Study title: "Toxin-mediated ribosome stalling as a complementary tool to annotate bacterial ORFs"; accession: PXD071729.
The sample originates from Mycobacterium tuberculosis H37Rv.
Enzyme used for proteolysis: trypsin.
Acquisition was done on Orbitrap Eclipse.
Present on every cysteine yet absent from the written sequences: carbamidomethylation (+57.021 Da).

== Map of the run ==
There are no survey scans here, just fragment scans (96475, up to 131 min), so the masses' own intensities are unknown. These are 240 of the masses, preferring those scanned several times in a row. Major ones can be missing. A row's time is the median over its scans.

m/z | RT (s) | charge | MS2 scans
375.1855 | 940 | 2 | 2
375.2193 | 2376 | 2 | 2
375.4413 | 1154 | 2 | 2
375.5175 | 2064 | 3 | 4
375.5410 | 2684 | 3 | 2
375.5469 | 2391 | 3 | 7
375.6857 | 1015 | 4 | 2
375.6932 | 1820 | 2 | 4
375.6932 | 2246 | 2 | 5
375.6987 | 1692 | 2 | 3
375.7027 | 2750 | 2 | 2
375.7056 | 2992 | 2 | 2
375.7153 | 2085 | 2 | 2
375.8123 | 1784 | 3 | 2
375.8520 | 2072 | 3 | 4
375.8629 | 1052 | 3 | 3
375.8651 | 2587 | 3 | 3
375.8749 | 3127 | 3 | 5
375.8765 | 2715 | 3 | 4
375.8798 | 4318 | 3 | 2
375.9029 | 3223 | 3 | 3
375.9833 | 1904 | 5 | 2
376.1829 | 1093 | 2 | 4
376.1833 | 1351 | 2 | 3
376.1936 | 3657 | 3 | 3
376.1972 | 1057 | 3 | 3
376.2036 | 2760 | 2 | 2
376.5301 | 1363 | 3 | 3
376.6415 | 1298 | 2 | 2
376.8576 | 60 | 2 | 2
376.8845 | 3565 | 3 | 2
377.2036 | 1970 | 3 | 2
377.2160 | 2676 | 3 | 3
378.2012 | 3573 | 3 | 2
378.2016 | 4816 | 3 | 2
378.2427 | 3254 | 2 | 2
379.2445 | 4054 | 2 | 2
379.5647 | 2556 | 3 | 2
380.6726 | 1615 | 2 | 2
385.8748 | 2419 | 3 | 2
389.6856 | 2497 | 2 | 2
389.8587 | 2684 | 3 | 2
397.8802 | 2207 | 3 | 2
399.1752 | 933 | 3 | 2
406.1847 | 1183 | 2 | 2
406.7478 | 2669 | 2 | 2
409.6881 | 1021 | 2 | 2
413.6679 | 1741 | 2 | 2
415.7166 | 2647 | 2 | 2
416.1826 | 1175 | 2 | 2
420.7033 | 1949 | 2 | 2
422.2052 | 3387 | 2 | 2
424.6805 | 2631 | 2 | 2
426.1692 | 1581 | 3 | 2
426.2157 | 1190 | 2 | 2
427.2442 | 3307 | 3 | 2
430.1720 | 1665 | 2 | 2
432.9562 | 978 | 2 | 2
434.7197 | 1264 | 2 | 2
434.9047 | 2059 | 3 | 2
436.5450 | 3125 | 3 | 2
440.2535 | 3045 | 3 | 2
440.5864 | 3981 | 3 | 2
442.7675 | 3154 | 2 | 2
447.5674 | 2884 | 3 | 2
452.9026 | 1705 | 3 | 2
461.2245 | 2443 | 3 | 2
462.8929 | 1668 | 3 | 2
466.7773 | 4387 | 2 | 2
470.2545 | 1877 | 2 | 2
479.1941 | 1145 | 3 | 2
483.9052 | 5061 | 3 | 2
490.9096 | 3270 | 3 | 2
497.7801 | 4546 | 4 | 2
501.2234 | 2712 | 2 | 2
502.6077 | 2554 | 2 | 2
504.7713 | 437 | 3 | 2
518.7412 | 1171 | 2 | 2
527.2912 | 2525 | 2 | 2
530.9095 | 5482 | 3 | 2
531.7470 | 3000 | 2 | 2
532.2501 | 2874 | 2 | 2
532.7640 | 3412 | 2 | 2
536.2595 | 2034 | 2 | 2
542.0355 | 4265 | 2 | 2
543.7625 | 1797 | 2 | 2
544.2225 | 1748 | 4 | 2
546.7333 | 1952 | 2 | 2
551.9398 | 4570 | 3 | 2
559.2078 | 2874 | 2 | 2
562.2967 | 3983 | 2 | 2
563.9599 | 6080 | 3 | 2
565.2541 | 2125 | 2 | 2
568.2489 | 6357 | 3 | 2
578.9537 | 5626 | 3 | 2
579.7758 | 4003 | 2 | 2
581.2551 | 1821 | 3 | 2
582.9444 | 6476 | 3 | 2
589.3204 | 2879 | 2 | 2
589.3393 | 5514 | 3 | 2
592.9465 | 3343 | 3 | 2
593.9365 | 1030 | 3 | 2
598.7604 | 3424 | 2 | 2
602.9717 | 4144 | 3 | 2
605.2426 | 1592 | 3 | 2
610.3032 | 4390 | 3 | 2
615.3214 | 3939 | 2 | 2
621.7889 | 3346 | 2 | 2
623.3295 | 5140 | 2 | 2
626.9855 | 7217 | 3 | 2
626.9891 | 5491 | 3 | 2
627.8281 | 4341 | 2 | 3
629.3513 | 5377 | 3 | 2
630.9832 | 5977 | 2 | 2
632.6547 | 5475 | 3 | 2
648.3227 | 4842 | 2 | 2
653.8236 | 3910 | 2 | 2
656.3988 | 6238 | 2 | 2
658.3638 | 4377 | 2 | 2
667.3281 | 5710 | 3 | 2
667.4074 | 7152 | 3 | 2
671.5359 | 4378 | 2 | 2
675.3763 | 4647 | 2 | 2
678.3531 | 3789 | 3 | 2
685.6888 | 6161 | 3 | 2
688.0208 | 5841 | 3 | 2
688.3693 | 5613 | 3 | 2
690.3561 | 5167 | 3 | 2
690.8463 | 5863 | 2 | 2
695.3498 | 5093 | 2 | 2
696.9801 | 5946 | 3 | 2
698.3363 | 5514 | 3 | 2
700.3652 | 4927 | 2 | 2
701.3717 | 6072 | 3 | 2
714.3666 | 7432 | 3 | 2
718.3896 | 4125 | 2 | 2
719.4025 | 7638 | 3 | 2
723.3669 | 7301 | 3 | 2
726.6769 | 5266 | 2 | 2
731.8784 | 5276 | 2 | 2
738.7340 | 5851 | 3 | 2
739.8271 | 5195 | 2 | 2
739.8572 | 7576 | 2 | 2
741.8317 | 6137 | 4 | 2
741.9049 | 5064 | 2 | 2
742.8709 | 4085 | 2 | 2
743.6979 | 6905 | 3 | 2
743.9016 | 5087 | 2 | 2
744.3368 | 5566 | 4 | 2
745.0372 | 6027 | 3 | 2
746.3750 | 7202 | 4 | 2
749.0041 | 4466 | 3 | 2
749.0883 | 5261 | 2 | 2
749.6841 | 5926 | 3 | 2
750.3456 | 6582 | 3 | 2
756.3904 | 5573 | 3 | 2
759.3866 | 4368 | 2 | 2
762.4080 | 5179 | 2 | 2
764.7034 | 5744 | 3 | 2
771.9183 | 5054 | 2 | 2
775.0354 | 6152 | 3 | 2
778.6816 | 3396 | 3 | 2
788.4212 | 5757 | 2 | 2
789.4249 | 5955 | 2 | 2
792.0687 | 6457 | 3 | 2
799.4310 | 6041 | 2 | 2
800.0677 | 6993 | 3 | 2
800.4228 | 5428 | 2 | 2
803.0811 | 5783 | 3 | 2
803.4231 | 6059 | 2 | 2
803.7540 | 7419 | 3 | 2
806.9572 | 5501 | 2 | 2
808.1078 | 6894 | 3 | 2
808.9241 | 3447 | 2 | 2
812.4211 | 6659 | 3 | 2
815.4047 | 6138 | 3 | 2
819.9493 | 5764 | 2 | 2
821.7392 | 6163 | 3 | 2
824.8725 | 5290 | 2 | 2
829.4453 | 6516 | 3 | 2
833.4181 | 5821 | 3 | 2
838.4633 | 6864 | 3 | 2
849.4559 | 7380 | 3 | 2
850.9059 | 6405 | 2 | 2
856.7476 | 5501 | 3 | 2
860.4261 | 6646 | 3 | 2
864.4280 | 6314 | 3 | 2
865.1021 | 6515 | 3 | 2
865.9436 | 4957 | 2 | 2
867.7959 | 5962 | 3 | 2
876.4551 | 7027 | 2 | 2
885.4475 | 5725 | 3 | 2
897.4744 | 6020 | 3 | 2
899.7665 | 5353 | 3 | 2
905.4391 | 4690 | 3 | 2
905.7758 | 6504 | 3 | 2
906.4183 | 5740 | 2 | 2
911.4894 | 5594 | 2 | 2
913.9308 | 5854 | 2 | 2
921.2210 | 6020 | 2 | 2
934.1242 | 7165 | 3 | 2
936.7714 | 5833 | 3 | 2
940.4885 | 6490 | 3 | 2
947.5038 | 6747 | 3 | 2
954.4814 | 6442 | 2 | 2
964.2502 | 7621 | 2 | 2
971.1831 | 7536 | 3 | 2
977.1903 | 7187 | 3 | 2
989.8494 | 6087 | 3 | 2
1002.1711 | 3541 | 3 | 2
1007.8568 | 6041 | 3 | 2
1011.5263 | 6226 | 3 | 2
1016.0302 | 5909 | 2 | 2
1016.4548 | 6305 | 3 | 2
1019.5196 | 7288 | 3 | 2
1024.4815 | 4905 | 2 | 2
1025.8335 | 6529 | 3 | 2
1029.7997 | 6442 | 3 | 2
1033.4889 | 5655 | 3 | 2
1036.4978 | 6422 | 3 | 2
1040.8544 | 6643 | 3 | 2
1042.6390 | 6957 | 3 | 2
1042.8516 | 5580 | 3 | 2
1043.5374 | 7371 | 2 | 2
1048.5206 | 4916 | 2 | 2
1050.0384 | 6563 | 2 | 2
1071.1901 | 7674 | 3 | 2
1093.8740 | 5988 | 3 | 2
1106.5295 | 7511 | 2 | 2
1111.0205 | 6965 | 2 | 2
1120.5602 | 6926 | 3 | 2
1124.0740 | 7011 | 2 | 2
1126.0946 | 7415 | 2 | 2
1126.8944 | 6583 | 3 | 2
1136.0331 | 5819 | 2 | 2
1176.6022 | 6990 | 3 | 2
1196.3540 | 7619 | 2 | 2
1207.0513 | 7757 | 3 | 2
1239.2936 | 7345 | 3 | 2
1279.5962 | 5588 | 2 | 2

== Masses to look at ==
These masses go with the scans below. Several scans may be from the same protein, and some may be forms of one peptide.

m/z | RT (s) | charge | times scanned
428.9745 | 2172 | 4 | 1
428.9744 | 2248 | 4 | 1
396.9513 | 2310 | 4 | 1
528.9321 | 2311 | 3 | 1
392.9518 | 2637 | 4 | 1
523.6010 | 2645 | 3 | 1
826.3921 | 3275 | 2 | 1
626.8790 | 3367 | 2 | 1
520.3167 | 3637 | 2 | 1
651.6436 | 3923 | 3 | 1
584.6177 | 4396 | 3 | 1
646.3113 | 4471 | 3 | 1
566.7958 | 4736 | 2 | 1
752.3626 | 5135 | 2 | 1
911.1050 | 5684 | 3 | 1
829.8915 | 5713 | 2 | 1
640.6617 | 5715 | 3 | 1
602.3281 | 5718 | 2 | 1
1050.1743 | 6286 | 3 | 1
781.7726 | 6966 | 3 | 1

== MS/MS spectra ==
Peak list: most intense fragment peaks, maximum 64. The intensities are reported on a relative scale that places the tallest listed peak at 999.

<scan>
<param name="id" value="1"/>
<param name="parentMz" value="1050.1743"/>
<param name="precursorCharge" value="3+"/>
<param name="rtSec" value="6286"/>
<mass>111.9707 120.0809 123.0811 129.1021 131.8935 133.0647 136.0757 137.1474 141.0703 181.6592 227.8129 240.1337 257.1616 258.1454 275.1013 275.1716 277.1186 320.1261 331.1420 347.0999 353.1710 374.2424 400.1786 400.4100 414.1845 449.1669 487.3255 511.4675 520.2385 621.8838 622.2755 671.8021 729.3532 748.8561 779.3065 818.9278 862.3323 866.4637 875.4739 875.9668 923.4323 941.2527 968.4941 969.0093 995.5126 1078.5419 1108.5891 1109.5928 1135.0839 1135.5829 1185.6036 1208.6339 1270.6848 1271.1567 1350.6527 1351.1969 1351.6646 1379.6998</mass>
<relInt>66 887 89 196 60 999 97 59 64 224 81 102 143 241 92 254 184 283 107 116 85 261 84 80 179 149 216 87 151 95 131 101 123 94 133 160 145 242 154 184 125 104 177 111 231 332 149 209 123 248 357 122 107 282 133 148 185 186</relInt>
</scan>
Identified fragments: 275.1716 [y2+]; 374.2424 [y3+]; 487.3255 [y4+]; 866.4637 [y7+]; 995.5126 [y8+]; 1108.5891 [y9+]; 1379.6998 [y12+]; 818.9278 [y14++]; 875.4739 [y15++]; 968.4941 [y17++]; 1078.5419 [y19++]; 1135.0839 [y20++]; 1185.6036 [y21++]; 1270.6848 [y23++]; 1350.6527 [y24++]; 320.1261 [b3+]; 449.1669 [b4+]; 779.3065 [b7+]; 129.1021 [y1-H2O+]; 257.1616 [y2-H2O+]; 258.1454 [y2-NH3+]; 862.3323 [b8-H2O+]; 277.1186 [internal FE]; 331.1420 [internal CGL]; 347.0999 [internal ECG]; 120.0809 [Imm-F]; 136.0757 [Imm-Y]; 1135.5829 [y20++ isotope]
Top hit: DGFECGLTLGYADIKEGDVIESYELVQK (99%)
From: Translation initiation factor IF-2 (infB, P9WKK1)

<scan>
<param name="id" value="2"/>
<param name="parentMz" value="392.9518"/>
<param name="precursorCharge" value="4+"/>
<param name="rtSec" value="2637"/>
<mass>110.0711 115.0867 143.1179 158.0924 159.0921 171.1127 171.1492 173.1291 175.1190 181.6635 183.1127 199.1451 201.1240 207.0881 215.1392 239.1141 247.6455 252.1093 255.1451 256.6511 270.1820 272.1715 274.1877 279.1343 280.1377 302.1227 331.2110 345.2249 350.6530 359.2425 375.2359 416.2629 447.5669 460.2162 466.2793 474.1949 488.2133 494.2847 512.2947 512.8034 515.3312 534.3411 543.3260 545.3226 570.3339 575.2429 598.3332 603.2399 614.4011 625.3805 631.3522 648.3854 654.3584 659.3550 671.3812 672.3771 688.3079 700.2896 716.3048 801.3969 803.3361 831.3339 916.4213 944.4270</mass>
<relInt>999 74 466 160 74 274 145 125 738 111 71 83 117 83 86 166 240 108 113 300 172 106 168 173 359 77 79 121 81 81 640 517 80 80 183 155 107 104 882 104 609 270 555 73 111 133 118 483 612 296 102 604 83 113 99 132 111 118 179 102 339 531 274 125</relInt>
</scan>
Identified fragments: 175.1190 [y1+]; 274.1877 [y2+]; 375.2359 [y3+]; 512.2947 [y4+]; 256.6511 [y4++]; 625.3805 [y5+]; 447.5669 [y11+++]; 158.0924 [y1-NH3+]; 494.2847 [y4-H2O+]; 247.6455 [y4-H2O++]; 201.1240 [a2+]; 474.1949 [internal DSDR]; 488.2133 [internal SDRE]; 110.0711 [Imm-H]
Top hit: IDSDREPMIHTVR (99%)
From: Transcriptional regulatory protein TrcR (trcR, L7N689)
Probably co-isolated: AVVVAVAR (2+, m/z 392.76): 171.1127 [b2+]; 270.1820 [b3+]; 345.2249 [y3+]; 416.2629 [y4+]; 515.3312 [y5+]; 614.4011 [y6+]

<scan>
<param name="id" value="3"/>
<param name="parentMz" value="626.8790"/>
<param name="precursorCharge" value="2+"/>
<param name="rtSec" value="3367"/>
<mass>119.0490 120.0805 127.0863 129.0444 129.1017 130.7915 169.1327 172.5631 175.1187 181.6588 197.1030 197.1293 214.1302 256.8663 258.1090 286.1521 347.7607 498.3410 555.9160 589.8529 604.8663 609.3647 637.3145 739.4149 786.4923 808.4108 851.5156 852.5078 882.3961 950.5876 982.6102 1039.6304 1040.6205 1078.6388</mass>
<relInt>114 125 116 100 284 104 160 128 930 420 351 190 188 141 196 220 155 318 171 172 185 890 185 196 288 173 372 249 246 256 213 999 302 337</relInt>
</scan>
Identified fragments: 175.1187 [y1+]; 786.4923 [y7+]; 982.6102 [y9+]; 1039.6304 [y10+]; 214.1302 [b2+]; 851.5156 [b9+]; 950.5876 [b10+]; 1078.6388 [b11+]; 286.1521 [y2-NH3+]; 589.8529 [y11-NH3++]; 197.1030 [b2-NH3+]; 169.1327 [internal PV-CO]; 197.1293 [internal PV]
Top hit: GRGPVATVLVQR (99%)
From: Translation initiation factor IF-2 (infB, P9WKK1)

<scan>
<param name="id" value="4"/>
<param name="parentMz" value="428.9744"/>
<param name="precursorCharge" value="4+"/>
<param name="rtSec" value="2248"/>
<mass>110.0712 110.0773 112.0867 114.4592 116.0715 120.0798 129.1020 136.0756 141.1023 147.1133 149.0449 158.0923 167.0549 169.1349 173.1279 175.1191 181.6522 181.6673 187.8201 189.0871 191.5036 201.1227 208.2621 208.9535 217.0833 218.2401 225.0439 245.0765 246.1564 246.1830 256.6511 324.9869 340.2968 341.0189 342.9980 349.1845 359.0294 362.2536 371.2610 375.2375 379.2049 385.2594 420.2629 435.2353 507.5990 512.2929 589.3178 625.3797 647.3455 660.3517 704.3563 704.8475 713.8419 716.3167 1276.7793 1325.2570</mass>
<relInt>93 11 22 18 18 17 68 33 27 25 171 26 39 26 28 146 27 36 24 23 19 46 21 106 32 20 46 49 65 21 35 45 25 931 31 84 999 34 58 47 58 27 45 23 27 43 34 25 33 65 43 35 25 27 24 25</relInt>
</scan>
Relative to scan 2, this peptide measures about 144.09 Da heavier. The peaks in common include scan 2's y1+, y3+, y4+, y4++ and y5+.
Identified fragments: 175.1191 [y1+]; 375.2375 [y3+]; 512.2929 [y4+]; 256.6511 [y4++]; 625.3797 [y5+]; 435.2353 [y7++]; 158.0923 [y1-NH3+]; 349.1845 [b6-H2O++]; 110.0712 [Imm-H]; 112.0867 [Imm-R-NH3]
Top hit: KIDSDREPM[Oxidation]IHTVR (90%)
From: Transcriptional regulatory protein TrcR (trcR, L7N689)

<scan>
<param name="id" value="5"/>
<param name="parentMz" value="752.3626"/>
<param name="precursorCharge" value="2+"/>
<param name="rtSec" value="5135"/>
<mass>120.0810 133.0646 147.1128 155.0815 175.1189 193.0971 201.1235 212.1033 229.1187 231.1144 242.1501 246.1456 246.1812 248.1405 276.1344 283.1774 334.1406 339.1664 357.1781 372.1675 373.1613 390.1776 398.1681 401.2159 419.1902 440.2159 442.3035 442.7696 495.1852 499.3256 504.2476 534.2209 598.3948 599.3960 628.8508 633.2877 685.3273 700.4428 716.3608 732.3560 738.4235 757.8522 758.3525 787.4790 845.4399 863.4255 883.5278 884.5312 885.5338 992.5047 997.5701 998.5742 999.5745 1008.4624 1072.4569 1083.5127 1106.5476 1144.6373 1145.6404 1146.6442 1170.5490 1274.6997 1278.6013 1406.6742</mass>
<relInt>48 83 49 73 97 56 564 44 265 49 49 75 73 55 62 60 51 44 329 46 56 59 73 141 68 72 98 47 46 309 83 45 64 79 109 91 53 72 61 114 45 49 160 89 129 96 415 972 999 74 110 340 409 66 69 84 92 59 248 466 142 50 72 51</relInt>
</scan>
Identified fragments: 175.1189 [y1+]; 419.1902 [y3+]; 534.2209 [y4+]; 633.2877 [y5+]; 732.3560 [y6+]; 845.4399 [y7+]; 992.5047 [y8+]; 1106.5476 [y9+]; 1278.6013 [y11+]; 1406.6742 [y13+]; 155.0815 [b2+]; 398.1681 [b5+]; 495.1852 [b6-NH3+]; 120.0810 [Imm-F]
Top hit: PGAGDNFLVVDEDR (90%)
From: Translation initiation factor IF-2 (infB, P9WKK1)

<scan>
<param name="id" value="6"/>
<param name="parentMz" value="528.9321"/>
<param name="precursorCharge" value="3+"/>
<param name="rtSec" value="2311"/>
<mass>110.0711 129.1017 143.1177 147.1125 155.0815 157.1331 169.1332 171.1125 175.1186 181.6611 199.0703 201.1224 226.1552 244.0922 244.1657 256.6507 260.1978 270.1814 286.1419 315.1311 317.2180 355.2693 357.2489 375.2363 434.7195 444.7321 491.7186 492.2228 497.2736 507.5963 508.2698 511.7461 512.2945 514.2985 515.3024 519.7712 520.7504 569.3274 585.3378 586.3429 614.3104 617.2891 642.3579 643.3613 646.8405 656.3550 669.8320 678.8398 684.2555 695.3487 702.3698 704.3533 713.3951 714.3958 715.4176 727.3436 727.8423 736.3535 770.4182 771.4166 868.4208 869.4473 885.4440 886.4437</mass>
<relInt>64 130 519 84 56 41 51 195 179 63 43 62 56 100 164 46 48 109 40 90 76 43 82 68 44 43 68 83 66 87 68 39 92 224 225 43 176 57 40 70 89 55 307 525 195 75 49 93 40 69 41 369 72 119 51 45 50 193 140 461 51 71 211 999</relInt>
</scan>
Compared with scan 2, the neutral mass is about 16.00 Da heavier. Shared peaks include that scan's y1+, y3+, y4+ and y4++.
Identified fragments: 175.1186 [y1+]; 375.2363 [y3+]; 512.2945 [y4+]; 256.6507 [y4++]; 678.8398 [y11++]; 736.3535 [y12++]; 646.8405 [y11-CH4SO++]; 669.8320 [y11-H2O++]; 704.3533 [y12-CH4SO++]; 727.3436 [y12-H2O++]; 727.8423 [y12-NH3++]; 201.1224 [a2+]; 507.5963 [parent-CH4SO+++]; 110.0711 [Imm-H]
Top hit: IDSDREPM[Oxidation]IHTVR (90%)
From: Transcriptional regulatory protein TrcR (trcR, L7N689)
Probably co-isolated: AVDGAGAPIER (2+, m/z 528.28): 171.1125 [b2+]; 286.1419 [b3+]; 514.2985 [y4+]; 585.3378 [y5+]; 642.3579 [y6+]; 713.3951 [y7+]; 770.4182 [y8+]; 885.4440 [y9+]

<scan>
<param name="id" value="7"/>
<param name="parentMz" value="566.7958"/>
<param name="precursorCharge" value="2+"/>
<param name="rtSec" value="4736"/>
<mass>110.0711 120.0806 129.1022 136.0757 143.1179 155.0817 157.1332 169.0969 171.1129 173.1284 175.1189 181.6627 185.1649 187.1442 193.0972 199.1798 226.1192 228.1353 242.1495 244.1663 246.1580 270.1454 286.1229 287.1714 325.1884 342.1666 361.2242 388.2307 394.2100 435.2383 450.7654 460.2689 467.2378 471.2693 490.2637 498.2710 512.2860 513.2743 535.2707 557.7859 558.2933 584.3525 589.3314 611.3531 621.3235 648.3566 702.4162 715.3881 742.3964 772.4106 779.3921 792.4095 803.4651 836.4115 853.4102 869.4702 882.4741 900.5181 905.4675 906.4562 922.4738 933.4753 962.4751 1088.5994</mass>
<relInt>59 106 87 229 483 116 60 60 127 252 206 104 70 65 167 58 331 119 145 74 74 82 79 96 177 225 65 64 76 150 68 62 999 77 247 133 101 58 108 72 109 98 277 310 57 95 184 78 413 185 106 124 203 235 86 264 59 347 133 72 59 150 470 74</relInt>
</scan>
Identified fragments: 342.1666 [y3+]; 498.2710 [y4+]; 611.3531 [y5+]; 742.3964 [y6+]; 905.4675 [y7+]; 962.4751 [y8+]; 171.1129 [b2+]; 228.1353 [b3+]; 143.1179 [a2+]; 557.7859 [parent-H2O++]; 136.0757 [Imm-Y]
Top hit: GIGYMLRPPE (99%)
From: Transcriptional regulatory protein TrcR (trcR, L7N689)

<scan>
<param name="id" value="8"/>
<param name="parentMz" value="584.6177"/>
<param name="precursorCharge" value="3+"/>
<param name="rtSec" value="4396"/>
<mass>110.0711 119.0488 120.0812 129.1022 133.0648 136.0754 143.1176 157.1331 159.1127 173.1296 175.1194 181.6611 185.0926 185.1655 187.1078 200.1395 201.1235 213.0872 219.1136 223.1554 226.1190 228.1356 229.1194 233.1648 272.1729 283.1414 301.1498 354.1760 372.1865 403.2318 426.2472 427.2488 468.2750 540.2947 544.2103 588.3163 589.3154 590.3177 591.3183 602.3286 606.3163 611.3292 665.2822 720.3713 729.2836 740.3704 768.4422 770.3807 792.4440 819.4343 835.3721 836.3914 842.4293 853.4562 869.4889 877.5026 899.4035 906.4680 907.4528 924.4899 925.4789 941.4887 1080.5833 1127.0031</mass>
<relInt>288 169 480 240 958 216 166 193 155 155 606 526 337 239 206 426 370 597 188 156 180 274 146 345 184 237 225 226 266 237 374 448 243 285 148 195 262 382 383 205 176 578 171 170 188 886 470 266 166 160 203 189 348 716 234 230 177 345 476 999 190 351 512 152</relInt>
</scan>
Identified fragments: 175.1194 [y1+]; 403.2318 [y3+]; 540.2947 [y4+]; 611.3292 [y5+]; 740.3704 [y6+]; 853.4562 [y7+]; 924.4899 [y8+]; 1080.5833 [y10+]; 770.3807 [y14++]; 213.0872 [b2+]; 544.2103 [b5+]; 729.2836 [b7+]; 899.4035 [b9+]; 906.4680 [y8-H2O+]; 907.4528 [y8-NH3+]; 185.0926 [a2+]; 228.1356 [internal GVA]; 110.0711 [Imm-H]
Top hit: PDMEAQGVAIEAHLDR (99%)
From: Translation initiation factor IF-2 (infB, P9WKK1)

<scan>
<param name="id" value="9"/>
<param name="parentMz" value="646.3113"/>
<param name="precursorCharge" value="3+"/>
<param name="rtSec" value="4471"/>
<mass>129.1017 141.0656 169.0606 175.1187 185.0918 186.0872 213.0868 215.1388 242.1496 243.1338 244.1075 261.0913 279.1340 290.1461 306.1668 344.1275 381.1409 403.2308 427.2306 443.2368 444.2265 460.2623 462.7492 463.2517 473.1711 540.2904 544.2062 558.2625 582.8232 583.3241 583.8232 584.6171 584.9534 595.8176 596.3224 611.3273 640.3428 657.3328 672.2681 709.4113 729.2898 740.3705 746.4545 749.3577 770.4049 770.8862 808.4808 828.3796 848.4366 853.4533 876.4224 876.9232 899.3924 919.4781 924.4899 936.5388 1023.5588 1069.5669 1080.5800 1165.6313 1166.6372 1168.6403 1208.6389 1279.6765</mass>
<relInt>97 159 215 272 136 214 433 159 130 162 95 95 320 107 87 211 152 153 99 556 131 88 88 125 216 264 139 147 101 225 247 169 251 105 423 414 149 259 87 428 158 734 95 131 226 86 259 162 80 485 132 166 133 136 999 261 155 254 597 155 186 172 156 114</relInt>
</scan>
Against scan 8, the neutral mass is about 185.08 Da heavier. Shared peaks include scan 8's y1+, y3+, y4+, y5+, y6+, y7+, y8+ and y10+. Moved by the same mass: that scan's b5+ to 729.2898 (b7+ here).
Identified fragments: 175.1187 [y1+]; 290.1461 [y2+]; 403.2308 [y3+]; 540.2904 [y4+]; 611.3273 [y5+]; 306.1668 [y5++]; 740.3705 [y6+]; 853.4533 [y7+]; 427.2306 [y7++]; 924.4899 [y8+]; 462.7492 [y8++]; 1023.5588 [y9+]; 1080.5800 [y10+]; 1208.6389 [y11+]; 1279.6765 [y12+]; 640.3428 [y12++]; 876.4224 [y16++]; 584.6171 [y16+++]; 186.0872 [b2+]; 729.2898 [b7+]; 595.8176 [y11-H2O++]; 169.0606 [b2-NH3+]; 381.1409 [b4-NH3+]; 185.0918 [internal PD-CO]; 213.0868 [internal PD]; 261.0913 [internal ME]; 344.1275 [internal PDM]; 473.1711 [internal PDME]; 544.2062 [internal PDMEA]; 672.2681 [internal PDMEAQ]; 584.9534 [y16+++ isotope]; 876.9232 [y16++ isotope]
Top hit: ANPDMEAQGVAIEAHLDR (99%)
From: Translation initiation factor IF-2 (infB, P9WKK1)
Probably co-isolated: ELIQVLGHAGVR (2+, m/z 646.38): 243.1338 [b2+]; 596.3224 [y6+]; 709.4113 [y7+]; 808.4808 [y8+]; 936.5388 [y9+]

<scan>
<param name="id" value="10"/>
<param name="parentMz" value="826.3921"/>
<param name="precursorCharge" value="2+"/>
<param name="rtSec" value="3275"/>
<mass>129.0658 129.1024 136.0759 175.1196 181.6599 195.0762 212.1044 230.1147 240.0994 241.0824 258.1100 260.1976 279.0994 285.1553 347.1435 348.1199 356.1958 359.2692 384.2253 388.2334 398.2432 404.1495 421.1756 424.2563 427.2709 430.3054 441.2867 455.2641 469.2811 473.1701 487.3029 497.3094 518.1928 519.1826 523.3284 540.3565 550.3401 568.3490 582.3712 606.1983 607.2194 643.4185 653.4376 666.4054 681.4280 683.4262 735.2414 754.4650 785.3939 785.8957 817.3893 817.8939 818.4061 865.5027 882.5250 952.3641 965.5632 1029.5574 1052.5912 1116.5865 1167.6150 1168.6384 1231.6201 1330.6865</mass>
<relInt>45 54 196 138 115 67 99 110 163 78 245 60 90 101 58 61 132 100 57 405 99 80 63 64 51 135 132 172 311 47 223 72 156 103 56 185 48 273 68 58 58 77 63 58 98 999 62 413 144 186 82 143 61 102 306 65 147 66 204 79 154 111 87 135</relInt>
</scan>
Identified fragments: 175.1196 [y1+]; 388.2334 [y4+]; 487.3029 [y5+]; 683.4262 [y7+]; 754.4650 [y8+]; 882.5250 [y9+]; 1029.5574 [y10+]; 1116.5865 [y11+]; 1231.6201 [y12+]; 258.1100 [b2+]; 421.1756 [b3+]; 666.4054 [y7-NH3+]; 865.5027 [y9-NH3+]; 965.5632 [y10-CH4SO+]; 1052.5912 [y11-CH4SO+]; 1167.6150 [y12-CH4SO+]; 1330.6865 [y13-CH4SO+]; 240.0994 [b2-H2O+]; 241.0824 [b2-NH3+]; 404.1495 [b3-NH3+]; 518.1928 [b4-H2O+]; 519.1826 [b4-NH3+]; 230.1147 [a2+]; 817.3893 [parent-H2O++]; 817.8939 [parent-NH3++]; 279.0994 [internal YD]; 347.1435 [internal M[Oxidation]QA]; 136.0759 [Imm-Y]
Top hit: QEYDSM[Oxidation]QAPVVGGVR (99%)
From: Translation initiation factor IF-2 (infB, P9WKK1)

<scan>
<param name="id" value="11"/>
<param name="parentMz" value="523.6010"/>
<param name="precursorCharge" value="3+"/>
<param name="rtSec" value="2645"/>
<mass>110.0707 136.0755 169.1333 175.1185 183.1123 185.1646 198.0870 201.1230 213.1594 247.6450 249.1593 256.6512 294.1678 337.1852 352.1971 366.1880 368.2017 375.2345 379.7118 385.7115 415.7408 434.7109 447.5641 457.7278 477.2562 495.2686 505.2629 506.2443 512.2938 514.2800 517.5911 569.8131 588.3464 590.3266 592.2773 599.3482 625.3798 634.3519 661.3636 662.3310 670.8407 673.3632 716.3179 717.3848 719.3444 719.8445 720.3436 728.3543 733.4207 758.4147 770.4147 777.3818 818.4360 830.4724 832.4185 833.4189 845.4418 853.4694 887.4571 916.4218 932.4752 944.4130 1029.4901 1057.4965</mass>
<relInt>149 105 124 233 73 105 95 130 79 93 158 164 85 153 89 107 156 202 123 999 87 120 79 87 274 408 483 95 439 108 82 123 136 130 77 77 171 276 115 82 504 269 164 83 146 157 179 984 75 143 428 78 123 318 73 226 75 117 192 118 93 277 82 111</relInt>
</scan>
Same neutral mass as scan 2, at another charge and at about the same time. The peaks in common include that scan's y1+, y3+, y4+, y4++, y5+ and y11+++.
Identified fragments: 175.1185 [y1+]; 375.2345 [y3+]; 512.2938 [y4+]; 256.6512 [y4++]; 625.3798 [y5+]; 853.4694 [y7+]; 569.8131 [y9++]; 670.8407 [y11++]; 447.5641 [y11+++]; 728.3543 [y12++]; 716.3179 [b6+]; 944.4130 [b8+]; 1057.4965 [b9+]; 495.2686 [y4-NH3+]; 247.6450 [y4-H2O++]; 662.3310 [y11-NH3++]; 719.3444 [y12-H2O++]; 719.8445 [y12-NH3++]; 201.1230 [a2+]; 916.4218 [a8+]; 517.5911 [parent-H2O+++]; 352.1971 [internal IHT]; 110.0707 [Imm-H]; 720.3436 [y12-NH3++ isotope]
Top hit: IDSDREPMIHTVR (99%)
From: Transcriptional regulatory protein TrcR (trcR, L7N689)
Probably co-isolated: LSSPATLNSR (2+, m/z 523.29): 590.3266 [y5+]; 661.3636 [y6+]; 758.4147 [y7+]; 845.4418 [y8+]; 932.4752 [y9+]

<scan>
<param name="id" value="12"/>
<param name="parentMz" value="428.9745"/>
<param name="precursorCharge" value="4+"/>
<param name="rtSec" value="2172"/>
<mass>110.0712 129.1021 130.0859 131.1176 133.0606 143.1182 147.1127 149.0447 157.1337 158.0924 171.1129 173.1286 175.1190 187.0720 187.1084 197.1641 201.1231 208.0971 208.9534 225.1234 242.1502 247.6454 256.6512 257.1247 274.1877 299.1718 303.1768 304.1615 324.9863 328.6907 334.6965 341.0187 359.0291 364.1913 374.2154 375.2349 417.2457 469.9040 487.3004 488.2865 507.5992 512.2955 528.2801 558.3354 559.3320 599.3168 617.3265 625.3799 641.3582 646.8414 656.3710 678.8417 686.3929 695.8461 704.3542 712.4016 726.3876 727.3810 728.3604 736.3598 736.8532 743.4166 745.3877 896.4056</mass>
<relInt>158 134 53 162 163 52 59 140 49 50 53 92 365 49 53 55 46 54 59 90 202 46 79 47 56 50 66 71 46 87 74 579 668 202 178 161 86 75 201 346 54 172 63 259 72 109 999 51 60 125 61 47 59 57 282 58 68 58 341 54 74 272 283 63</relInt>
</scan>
The same precursor as scan 4. Shared peaks include scan 4's y1+, y3+, y4+, y4++ and y5+.
Identified fragments: 175.1190 [y1+]; 274.1877 [y2+]; 375.2349 [y3+]; 512.2955 [y4+]; 256.6512 [y4++]; 625.3799 [y5+]; 678.8417 [y11++]; 736.3598 [y12++]; 158.0924 [y1-NH3+]; 247.6454 [y4-H2O++]; 646.8414 [y11-CH4SO++]; 704.3542 [y12-CH4SO++]; 110.0712 [Imm-H]
Top hit: KIDSDREPM[Oxidation]IHTVR (90%)
From: Transcriptional regulatory protein TrcR (trcR, L7N689)

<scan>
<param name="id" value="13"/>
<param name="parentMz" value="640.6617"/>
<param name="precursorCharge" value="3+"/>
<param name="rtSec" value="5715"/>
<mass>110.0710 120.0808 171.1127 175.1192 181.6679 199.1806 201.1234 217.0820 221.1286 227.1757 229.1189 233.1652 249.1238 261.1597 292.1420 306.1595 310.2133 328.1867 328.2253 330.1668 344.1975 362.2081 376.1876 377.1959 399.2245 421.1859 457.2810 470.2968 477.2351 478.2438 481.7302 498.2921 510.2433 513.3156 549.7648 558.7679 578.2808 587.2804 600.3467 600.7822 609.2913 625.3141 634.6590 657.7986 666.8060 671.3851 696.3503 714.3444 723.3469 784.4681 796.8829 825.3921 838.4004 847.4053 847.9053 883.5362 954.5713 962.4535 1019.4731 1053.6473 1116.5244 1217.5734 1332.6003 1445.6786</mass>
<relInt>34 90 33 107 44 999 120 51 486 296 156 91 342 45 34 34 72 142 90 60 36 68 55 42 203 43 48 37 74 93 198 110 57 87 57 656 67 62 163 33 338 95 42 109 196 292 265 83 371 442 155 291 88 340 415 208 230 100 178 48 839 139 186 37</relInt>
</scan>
Identified fragments: 175.1192 [y1+]; 306.1595 [y2+]; 377.1959 [y3+]; 478.2438 [y4+]; 625.3141 [y5+]; 696.3503 [y6+]; 825.3921 [y7+]; 962.4535 [y8+]; 481.7302 [y8++]; 1019.4731 [y9+]; 510.2433 [y9++]; 1116.5244 [y10+]; 558.7679 [y10++]; 1217.5734 [y11+]; 609.2913 [y11++]; 1332.6003 [y12+]; 666.8060 [y12++]; 1445.6786 [y13+]; 723.3469 [y13++]; 796.8829 [y14++]; 847.4053 [y15++]; 227.1757 [b2+]; 328.2253 [b3+]; 549.7648 [y10-H2O++]; 600.7822 [y11-NH3++]; 657.7986 [y12-H2O++]; 714.3444 [y13-H2O++]; 838.4004 [y15-H2O++]; 310.2133 [b3-H2O+]; 457.2810 [b4-H2O+]; 199.1806 [a2+]; 634.6590 [parent-H2O+++]; 217.0820 [internal DT]; 221.1286 [internal TF-CO]; 233.1652 [internal FI-CO]; 249.1238 [internal TF]; 261.1597 [internal FI]; 292.1420 [internal PGH]; 330.1668 [internal IDT]; 344.1975 [internal ITF-H2O]; 362.2081 [internal ITF]; 376.1876 [internal FID]; 421.1859 [internal PGHE]; 477.2351 [internal TFID]; 110.0710 [Imm-H]; 120.0808 [Imm-F]; 847.9053 [y15++ isotope]
Top hit: LITFIDTPGHEAFTAMR (99%)
From: Translation initiation factor IF-2 (infB, P9WKK1)
Probably co-isolated: DIVAVIASPLQR (2+, m/z 641.38): 229.1189 [b2+]; 328.1867 [b3+]; 399.2245 [b4+]; 498.2921 [b5+]; 513.3156 [y4+]; 600.3467 [y5+]; 671.3851 [y6+]; 784.4681 [y7+]; 883.5362 [y8+]; 954.5713 [y9+]; 1053.6473 [y10+]

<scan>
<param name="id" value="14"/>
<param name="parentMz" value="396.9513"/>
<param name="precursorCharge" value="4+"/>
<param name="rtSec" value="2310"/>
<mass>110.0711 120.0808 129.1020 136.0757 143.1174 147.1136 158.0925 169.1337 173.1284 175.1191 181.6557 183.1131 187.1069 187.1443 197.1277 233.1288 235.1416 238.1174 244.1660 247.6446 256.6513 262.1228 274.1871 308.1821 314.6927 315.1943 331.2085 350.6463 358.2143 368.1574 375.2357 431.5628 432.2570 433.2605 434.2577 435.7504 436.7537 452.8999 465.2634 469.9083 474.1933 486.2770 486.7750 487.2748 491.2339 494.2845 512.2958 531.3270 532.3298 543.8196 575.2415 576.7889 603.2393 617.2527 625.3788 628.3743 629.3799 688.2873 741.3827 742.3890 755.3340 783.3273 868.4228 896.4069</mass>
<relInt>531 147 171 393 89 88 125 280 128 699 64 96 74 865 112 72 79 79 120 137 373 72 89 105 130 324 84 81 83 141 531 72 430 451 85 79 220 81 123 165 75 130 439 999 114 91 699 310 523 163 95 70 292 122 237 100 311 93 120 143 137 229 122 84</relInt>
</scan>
The same neutral mass as scan 6, in a different charge state and at about the same time. The peaks in common include that scan's y1+, y3+, y4+ and y4++.
Identified fragments: 175.1191 [y1+]; 274.1871 [y2+]; 375.2357 [y3+]; 512.2958 [y4+]; 256.6513 [y4++]; 625.3788 [y5+]; 452.8999 [y11+++]; 491.2339 [y12+++]; 158.0925 [y1-NH3+]; 494.2845 [y4-H2O+]; 247.6446 [y4-H2O++]; 896.4069 [b8-CH4SO+]; 474.1933 [internal DSDR]; 110.0711 [Imm-H]
Top hit: IDSDREPM[Oxidation]IHTVR (99%)
From: Transcriptional regulatory protein TrcR (trcR, L7N689)

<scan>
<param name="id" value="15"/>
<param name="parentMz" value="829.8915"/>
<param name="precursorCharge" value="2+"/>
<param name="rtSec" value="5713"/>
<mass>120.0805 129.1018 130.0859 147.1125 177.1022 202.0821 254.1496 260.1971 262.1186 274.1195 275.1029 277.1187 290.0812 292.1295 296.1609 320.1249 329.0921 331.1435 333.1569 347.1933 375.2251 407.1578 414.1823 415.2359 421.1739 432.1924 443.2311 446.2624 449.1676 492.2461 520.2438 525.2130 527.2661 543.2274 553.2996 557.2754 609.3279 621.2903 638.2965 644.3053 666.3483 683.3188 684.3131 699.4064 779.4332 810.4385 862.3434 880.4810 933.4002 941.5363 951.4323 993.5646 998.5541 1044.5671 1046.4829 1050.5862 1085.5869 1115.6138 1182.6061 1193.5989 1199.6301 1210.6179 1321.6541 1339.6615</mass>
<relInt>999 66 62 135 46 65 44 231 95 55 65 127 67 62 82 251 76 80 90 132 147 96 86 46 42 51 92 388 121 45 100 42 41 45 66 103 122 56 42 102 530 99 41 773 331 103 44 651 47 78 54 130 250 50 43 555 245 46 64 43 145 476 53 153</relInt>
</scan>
Identified fragments: 147.1125 [y1+]; 260.1971 [y2+]; 375.2251 [y3+]; 446.2624 [y4+]; 609.3279 [y5+]; 666.3483 [y6+]; 779.4332 [y7+]; 880.4810 [y8+]; 993.5646 [y9+]; 1050.5862 [y10+]; 1210.6179 [y11+]; 1339.6615 [y12+]; 320.1249 [b3+]; 449.1676 [b4+]; 129.1018 [y1-H2O+]; 130.0859 [y1-NH3+]; 1193.5989 [y11-NH3+]; 1321.6541 [y12-H2O+]; 862.3434 [b8-H2O+]; 292.1295 [a3+]; 421.1739 [a4+]; 277.1187 [internal FE]; 290.0812 [internal EC]; 331.1435 [internal CGL]; 407.1578 [internal GYAD]; 432.1924 [internal CGLT]; 120.0805 [Imm-F]
Top hit: DGFECGLTLGYADIK (99%)
From: Translation initiation factor IF-2 (infB, P9WKK1)
Probably co-isolated: QIAFNSGLEPGVVAEK (2+, m/z 829.94): 347.1933 [y3+]; 699.4064 [y7+]; 941.5363 [y9+]; 998.5541 [y10+]; 1085.5869 [y11+]; 1199.6301 [y12+]

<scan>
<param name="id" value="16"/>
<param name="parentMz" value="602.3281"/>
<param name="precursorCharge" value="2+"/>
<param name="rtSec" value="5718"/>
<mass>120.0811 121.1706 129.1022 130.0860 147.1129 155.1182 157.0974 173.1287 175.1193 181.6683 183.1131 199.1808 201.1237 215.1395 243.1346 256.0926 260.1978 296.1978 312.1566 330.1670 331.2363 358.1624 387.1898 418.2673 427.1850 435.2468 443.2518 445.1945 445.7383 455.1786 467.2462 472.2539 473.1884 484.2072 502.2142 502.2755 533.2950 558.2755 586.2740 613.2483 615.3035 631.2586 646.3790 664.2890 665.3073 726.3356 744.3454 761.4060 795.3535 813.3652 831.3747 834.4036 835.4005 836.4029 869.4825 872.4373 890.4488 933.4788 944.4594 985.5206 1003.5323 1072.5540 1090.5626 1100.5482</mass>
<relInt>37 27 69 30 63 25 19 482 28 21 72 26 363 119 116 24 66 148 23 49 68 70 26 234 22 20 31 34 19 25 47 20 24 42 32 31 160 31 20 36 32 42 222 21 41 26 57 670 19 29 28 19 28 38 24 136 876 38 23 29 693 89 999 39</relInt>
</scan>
Identified fragments: 147.1129 [y1+]; 260.1978 [y2+]; 331.2363 [y3+]; 418.2673 [y4+]; 533.2950 [y5+]; 646.3790 [y6+]; 761.4060 [y7+]; 890.4488 [y8+]; 1003.5323 [y9+]; 502.2755 [y9++]; 1090.5626 [y10+]; 201.1237 [b2+]; 443.2518 [b4+]; 558.2755 [b5+]; 944.4594 [b9+]; 129.1022 [y1-H2O+]; 130.0860 [y1-NH3+]; 872.4373 [y8-H2O+]; 985.5206 [y9-H2O+]; 1072.5540 [y10-H2O+]; 183.1131 [b2-H2O+]; 296.1978 [b3-H2O+]; 173.1287 [a2+]; 215.1395 [internal LE-CO]; 243.1346 [internal LE]; 312.1566 [internal SLE-H2O]; 330.1670 [internal SLE]; 358.1624 [internal LED]; 387.1898 [internal LDSA]; 445.1945 [internal SLED]; 473.1884 [internal EDLD]
Top hit: ISLEDLDSALK (99%)
From: Translation initiation factor IF-2 (infB, P9WKK1)

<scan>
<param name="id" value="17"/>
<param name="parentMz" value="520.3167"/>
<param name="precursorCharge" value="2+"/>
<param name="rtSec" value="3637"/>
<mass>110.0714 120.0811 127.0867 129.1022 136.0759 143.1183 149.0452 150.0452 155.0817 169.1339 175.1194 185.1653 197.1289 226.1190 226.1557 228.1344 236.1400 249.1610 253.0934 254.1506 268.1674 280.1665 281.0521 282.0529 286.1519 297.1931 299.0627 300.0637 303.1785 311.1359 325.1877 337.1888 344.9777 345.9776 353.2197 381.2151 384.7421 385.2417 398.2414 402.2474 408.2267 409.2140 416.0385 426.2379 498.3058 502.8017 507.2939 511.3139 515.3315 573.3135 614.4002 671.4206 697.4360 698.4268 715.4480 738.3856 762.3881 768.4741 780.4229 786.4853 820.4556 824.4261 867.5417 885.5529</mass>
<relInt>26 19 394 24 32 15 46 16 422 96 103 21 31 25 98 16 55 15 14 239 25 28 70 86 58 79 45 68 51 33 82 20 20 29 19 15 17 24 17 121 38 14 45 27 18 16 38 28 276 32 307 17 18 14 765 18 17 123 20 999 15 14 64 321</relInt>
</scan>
Identified fragments: 175.1194 [y1+]; 303.1785 [y2+]; 402.2474 [y3+]; 515.3315 [y4+]; 614.4002 [y5+]; 715.4480 [y6+]; 786.4853 [y7+]; 885.5529 [y8+]; 155.0817 [b2+]; 254.1506 [b3+]; 325.1877 [b4+]; 426.2379 [b5+]; 286.1519 [y2-NH3+]; 498.3058 [y4-NH3+]; 697.4360 [y6-H2O+]; 698.4268 [y6-NH3+]; 768.4741 [y7-H2O+]; 384.7421 [y7-H2O++]; 867.5417 [y8-H2O+]; 236.1400 [b3-H2O+]; 408.2267 [b5-H2O+]; 507.2939 [b6-H2O+]; 127.0867 [a2+]; 226.1557 [a3+]; 297.1931 [a4+]; 398.2414 [a5+]; 511.3139 [parent-H2O++]; 169.1339 [internal PV-CO]; 197.1289 [internal PV]; 228.1344 [internal VQ]; 268.1674 [internal PVA]
Top hit: GPVATVLVQR (99%)
From: Translation initiation factor IF-2 (infB, P9WKK1)

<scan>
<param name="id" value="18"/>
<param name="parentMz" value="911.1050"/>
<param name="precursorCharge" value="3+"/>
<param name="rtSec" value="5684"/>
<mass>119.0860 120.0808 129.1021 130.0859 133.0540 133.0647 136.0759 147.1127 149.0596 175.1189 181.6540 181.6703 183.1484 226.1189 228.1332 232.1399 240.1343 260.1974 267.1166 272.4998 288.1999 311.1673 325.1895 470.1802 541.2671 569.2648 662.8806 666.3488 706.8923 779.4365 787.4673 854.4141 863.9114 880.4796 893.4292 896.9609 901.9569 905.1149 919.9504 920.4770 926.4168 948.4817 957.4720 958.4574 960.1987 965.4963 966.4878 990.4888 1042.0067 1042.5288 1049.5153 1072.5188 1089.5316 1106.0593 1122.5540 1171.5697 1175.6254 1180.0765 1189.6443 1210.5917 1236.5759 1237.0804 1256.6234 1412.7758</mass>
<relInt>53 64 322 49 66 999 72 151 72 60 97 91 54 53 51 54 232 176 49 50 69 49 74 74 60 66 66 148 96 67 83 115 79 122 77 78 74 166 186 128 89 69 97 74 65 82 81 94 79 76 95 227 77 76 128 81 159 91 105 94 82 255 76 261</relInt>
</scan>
Identified fragments: 147.1127 [y1+]; 260.1974 [y2+]; 666.3488 [y6+]; 779.4365 [y7+]; 880.4796 [y8+]; 1210.5917 [y11+]; 957.4720 [y17++]; 1237.0804 [y22++]; 1072.5188 [b9+]; 129.1021 [y1-H2O+]; 130.0859 [y1-NH3+]; 948.4817 [y17-H2O++]; 240.1343 [b2-H2O+]; 470.1802 [b4-H2O+]; 569.2648 [b5-H2O+]; 120.0808 [Imm-F]; 136.0759 [Imm-Y]
Top hit: EKDDVTEVRDGFECGLTLGYADIK as its M+1 isotope (90%)
From: Translation initiation factor IF-2 (infB, P9WKK1)

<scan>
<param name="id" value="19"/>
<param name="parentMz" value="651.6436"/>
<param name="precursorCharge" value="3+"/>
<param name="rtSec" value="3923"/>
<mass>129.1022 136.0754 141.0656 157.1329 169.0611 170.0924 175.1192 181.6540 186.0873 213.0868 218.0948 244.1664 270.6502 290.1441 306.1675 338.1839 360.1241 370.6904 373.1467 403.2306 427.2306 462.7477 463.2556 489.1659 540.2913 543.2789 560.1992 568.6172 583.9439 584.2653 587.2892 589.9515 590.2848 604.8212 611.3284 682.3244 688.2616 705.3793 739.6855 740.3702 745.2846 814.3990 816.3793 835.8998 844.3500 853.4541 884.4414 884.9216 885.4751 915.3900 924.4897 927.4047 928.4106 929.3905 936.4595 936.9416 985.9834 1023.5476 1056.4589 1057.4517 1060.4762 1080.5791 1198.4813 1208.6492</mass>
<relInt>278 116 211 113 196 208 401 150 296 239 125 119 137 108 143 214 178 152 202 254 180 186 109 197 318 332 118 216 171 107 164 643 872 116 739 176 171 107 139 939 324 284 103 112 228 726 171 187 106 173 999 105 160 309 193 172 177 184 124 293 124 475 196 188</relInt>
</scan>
Against scan 9, the neutral mass is about 16.00 Da heavier. The peaks in common include scan 9's y6+, y7+, y7++, y8+, y8++, y9+, y10+ and y11+. Shifted by that mass, divided by the ion's charge: that scan's b7+ to 745.2846, y16+++ to 589.9515.
Identified fragments: 175.1192 [y1+]; 290.1441 [y2+]; 403.2306 [y3+]; 540.2913 [y4+]; 270.6502 [y4++]; 611.3284 [y5+]; 306.1675 [y5++]; 740.3702 [y6+]; 370.6904 [y6++]; 853.4541 [y7+]; 427.2306 [y7++]; 924.4897 [y8+]; 462.7477 [y8++]; 1023.5476 [y9+]; 1080.5791 [y10+]; 1208.6492 [y11+]; 604.8212 [y11++]; 835.8998 [y15++]; 589.9515 [y16+++]; 186.0873 [b2+]; 745.2846 [b7+]; 169.0611 [b2-NH3+]; 213.0868 [internal PD]; 360.1241 [internal PDM[Oxidation]]; 489.1659 [internal PDM[Oxidation]E]; 560.1992 [internal PDM[Oxidation]EA]; 688.2616 [internal PDM[Oxidation]EAQ]; 590.2848 [y16+++ isotope]
Top hit: ANPDM[Oxidation]EAQGVAIEAHLDR (99%)
From: Translation initiation factor IF-2 (infB, P9WKK1)

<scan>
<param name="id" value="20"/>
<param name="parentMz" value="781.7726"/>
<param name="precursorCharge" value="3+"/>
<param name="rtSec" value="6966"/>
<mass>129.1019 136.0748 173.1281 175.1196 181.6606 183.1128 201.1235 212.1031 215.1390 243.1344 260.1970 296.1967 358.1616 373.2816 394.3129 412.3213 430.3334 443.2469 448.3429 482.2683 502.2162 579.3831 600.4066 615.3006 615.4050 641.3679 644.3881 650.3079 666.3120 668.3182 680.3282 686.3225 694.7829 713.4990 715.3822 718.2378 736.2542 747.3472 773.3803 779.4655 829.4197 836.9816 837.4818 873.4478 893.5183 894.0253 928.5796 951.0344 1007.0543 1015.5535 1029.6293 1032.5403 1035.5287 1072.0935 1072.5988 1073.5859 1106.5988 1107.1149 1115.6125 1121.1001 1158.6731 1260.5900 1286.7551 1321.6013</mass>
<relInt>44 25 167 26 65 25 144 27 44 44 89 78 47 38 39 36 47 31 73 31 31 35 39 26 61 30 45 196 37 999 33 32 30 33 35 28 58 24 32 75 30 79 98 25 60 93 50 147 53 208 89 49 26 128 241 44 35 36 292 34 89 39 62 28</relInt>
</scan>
Against scan 16, this peptide measures about 1139.65 Da heavier. Recurring here: that scan's b2+, b4+ and y2+. Shifted by that mass, divided by the ion's charge: that scan's y1+ to 1286.7551 (y11+ here), y9++ to 1072.0935 (y19++ here).
Identified fragments: 260.1970 [y2+]; 373.2816 [y3+]; 600.4066 [y5+]; 713.4990 [y6+]; 928.5796 [y8+]; 1029.6293 [y9+]; 1158.6731 [y10+]; 1286.7551 [y11+]; 779.4655 [y14++]; 836.9816 [y15++]; 893.5183 [y16++]; 951.0344 [y17++]; 1015.5535 [y18++]; 1072.0935 [y19++]; 1115.6125 [y20++]; 201.1235 [b2+]; 443.2469 [b4+]; 129.1019 [y1-H2O+]; 1106.5988 [y20-H2O++]; 183.1128 [b2-H2O+]; 296.1967 [b3-H2O+]; 173.1281 [a2+]; 215.1390 [internal LE-CO]; 243.1344 [internal LE]; 358.1616 [internal LED]; 837.4818 [y15++ isotope]; 894.0253 [y16++ isotope]; 1072.5988 [y19++ isotope]
Top hit: ISLEDLDSALKETSQLNLILK (99%)
From: Translation initiation factor IF-2 (infB, P9WKK1)

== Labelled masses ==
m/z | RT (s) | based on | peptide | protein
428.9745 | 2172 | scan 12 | KIDSDREPM[Oxidation]IHTVR | trcR
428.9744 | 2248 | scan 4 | KIDSDREPM[Oxidation]IHTVR | trcR
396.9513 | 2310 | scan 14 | IDSDREPM[Oxidation]IHTVR | trcR
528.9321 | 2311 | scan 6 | IDSDREPM[Oxidation]IHTVR | trcR
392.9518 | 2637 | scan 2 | IDSDREPMIHTVR | trcR
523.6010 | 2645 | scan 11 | IDSDREPMIHTVR | trcR
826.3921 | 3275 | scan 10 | QEYDSM[Oxidation]QAPVVGGVR | infB
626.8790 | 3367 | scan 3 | GRGPVATVLVQR | infB
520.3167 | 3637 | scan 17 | GPVATVLVQR | infB
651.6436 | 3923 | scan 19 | ANPDM[Oxidation]EAQGVAIEAHLDR | infB
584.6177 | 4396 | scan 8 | PDMEAQGVAIEAHLDR | infB
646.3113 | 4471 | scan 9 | ANPDMEAQGVAIEAHLDR | infB
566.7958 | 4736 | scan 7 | GIGYMLRPPE | trcR
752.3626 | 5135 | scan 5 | PGAGDNFLVVDEDR | infB
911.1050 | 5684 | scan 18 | EKDDVTEVRDGFECGLTLGYADIK as its M+1 isotope | infB
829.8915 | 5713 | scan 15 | DGFECGLTLGYADIK | infB
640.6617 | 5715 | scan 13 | LITFIDTPGHEAFTAMR | infB
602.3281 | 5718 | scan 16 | ISLEDLDSALK | infB
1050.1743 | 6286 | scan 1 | DGFECGLTLGYADIKEGDVIESYELVQK | infB
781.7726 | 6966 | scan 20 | ISLEDLDSALKETSQLNLILK | infB

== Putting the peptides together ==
- Scans 1, 3, 5, 8, 9, 10, 13, 15, 16, 17, 18, 19 and 20: 12 peptides of Translation initiation factor IF-2 (infB, P9WKK1). These scans cover residues 286-300, 450-466, 571-600, 647-660, 685-705 and 861-897 of its 900 residues.
- Scans 2, 4, 6, 7, 11, 12 and 14: 3 peptides of Transcriptional regulatory protein TrcR (trcR, L7N689). These scans cover residues 234-257 of its 257 residues.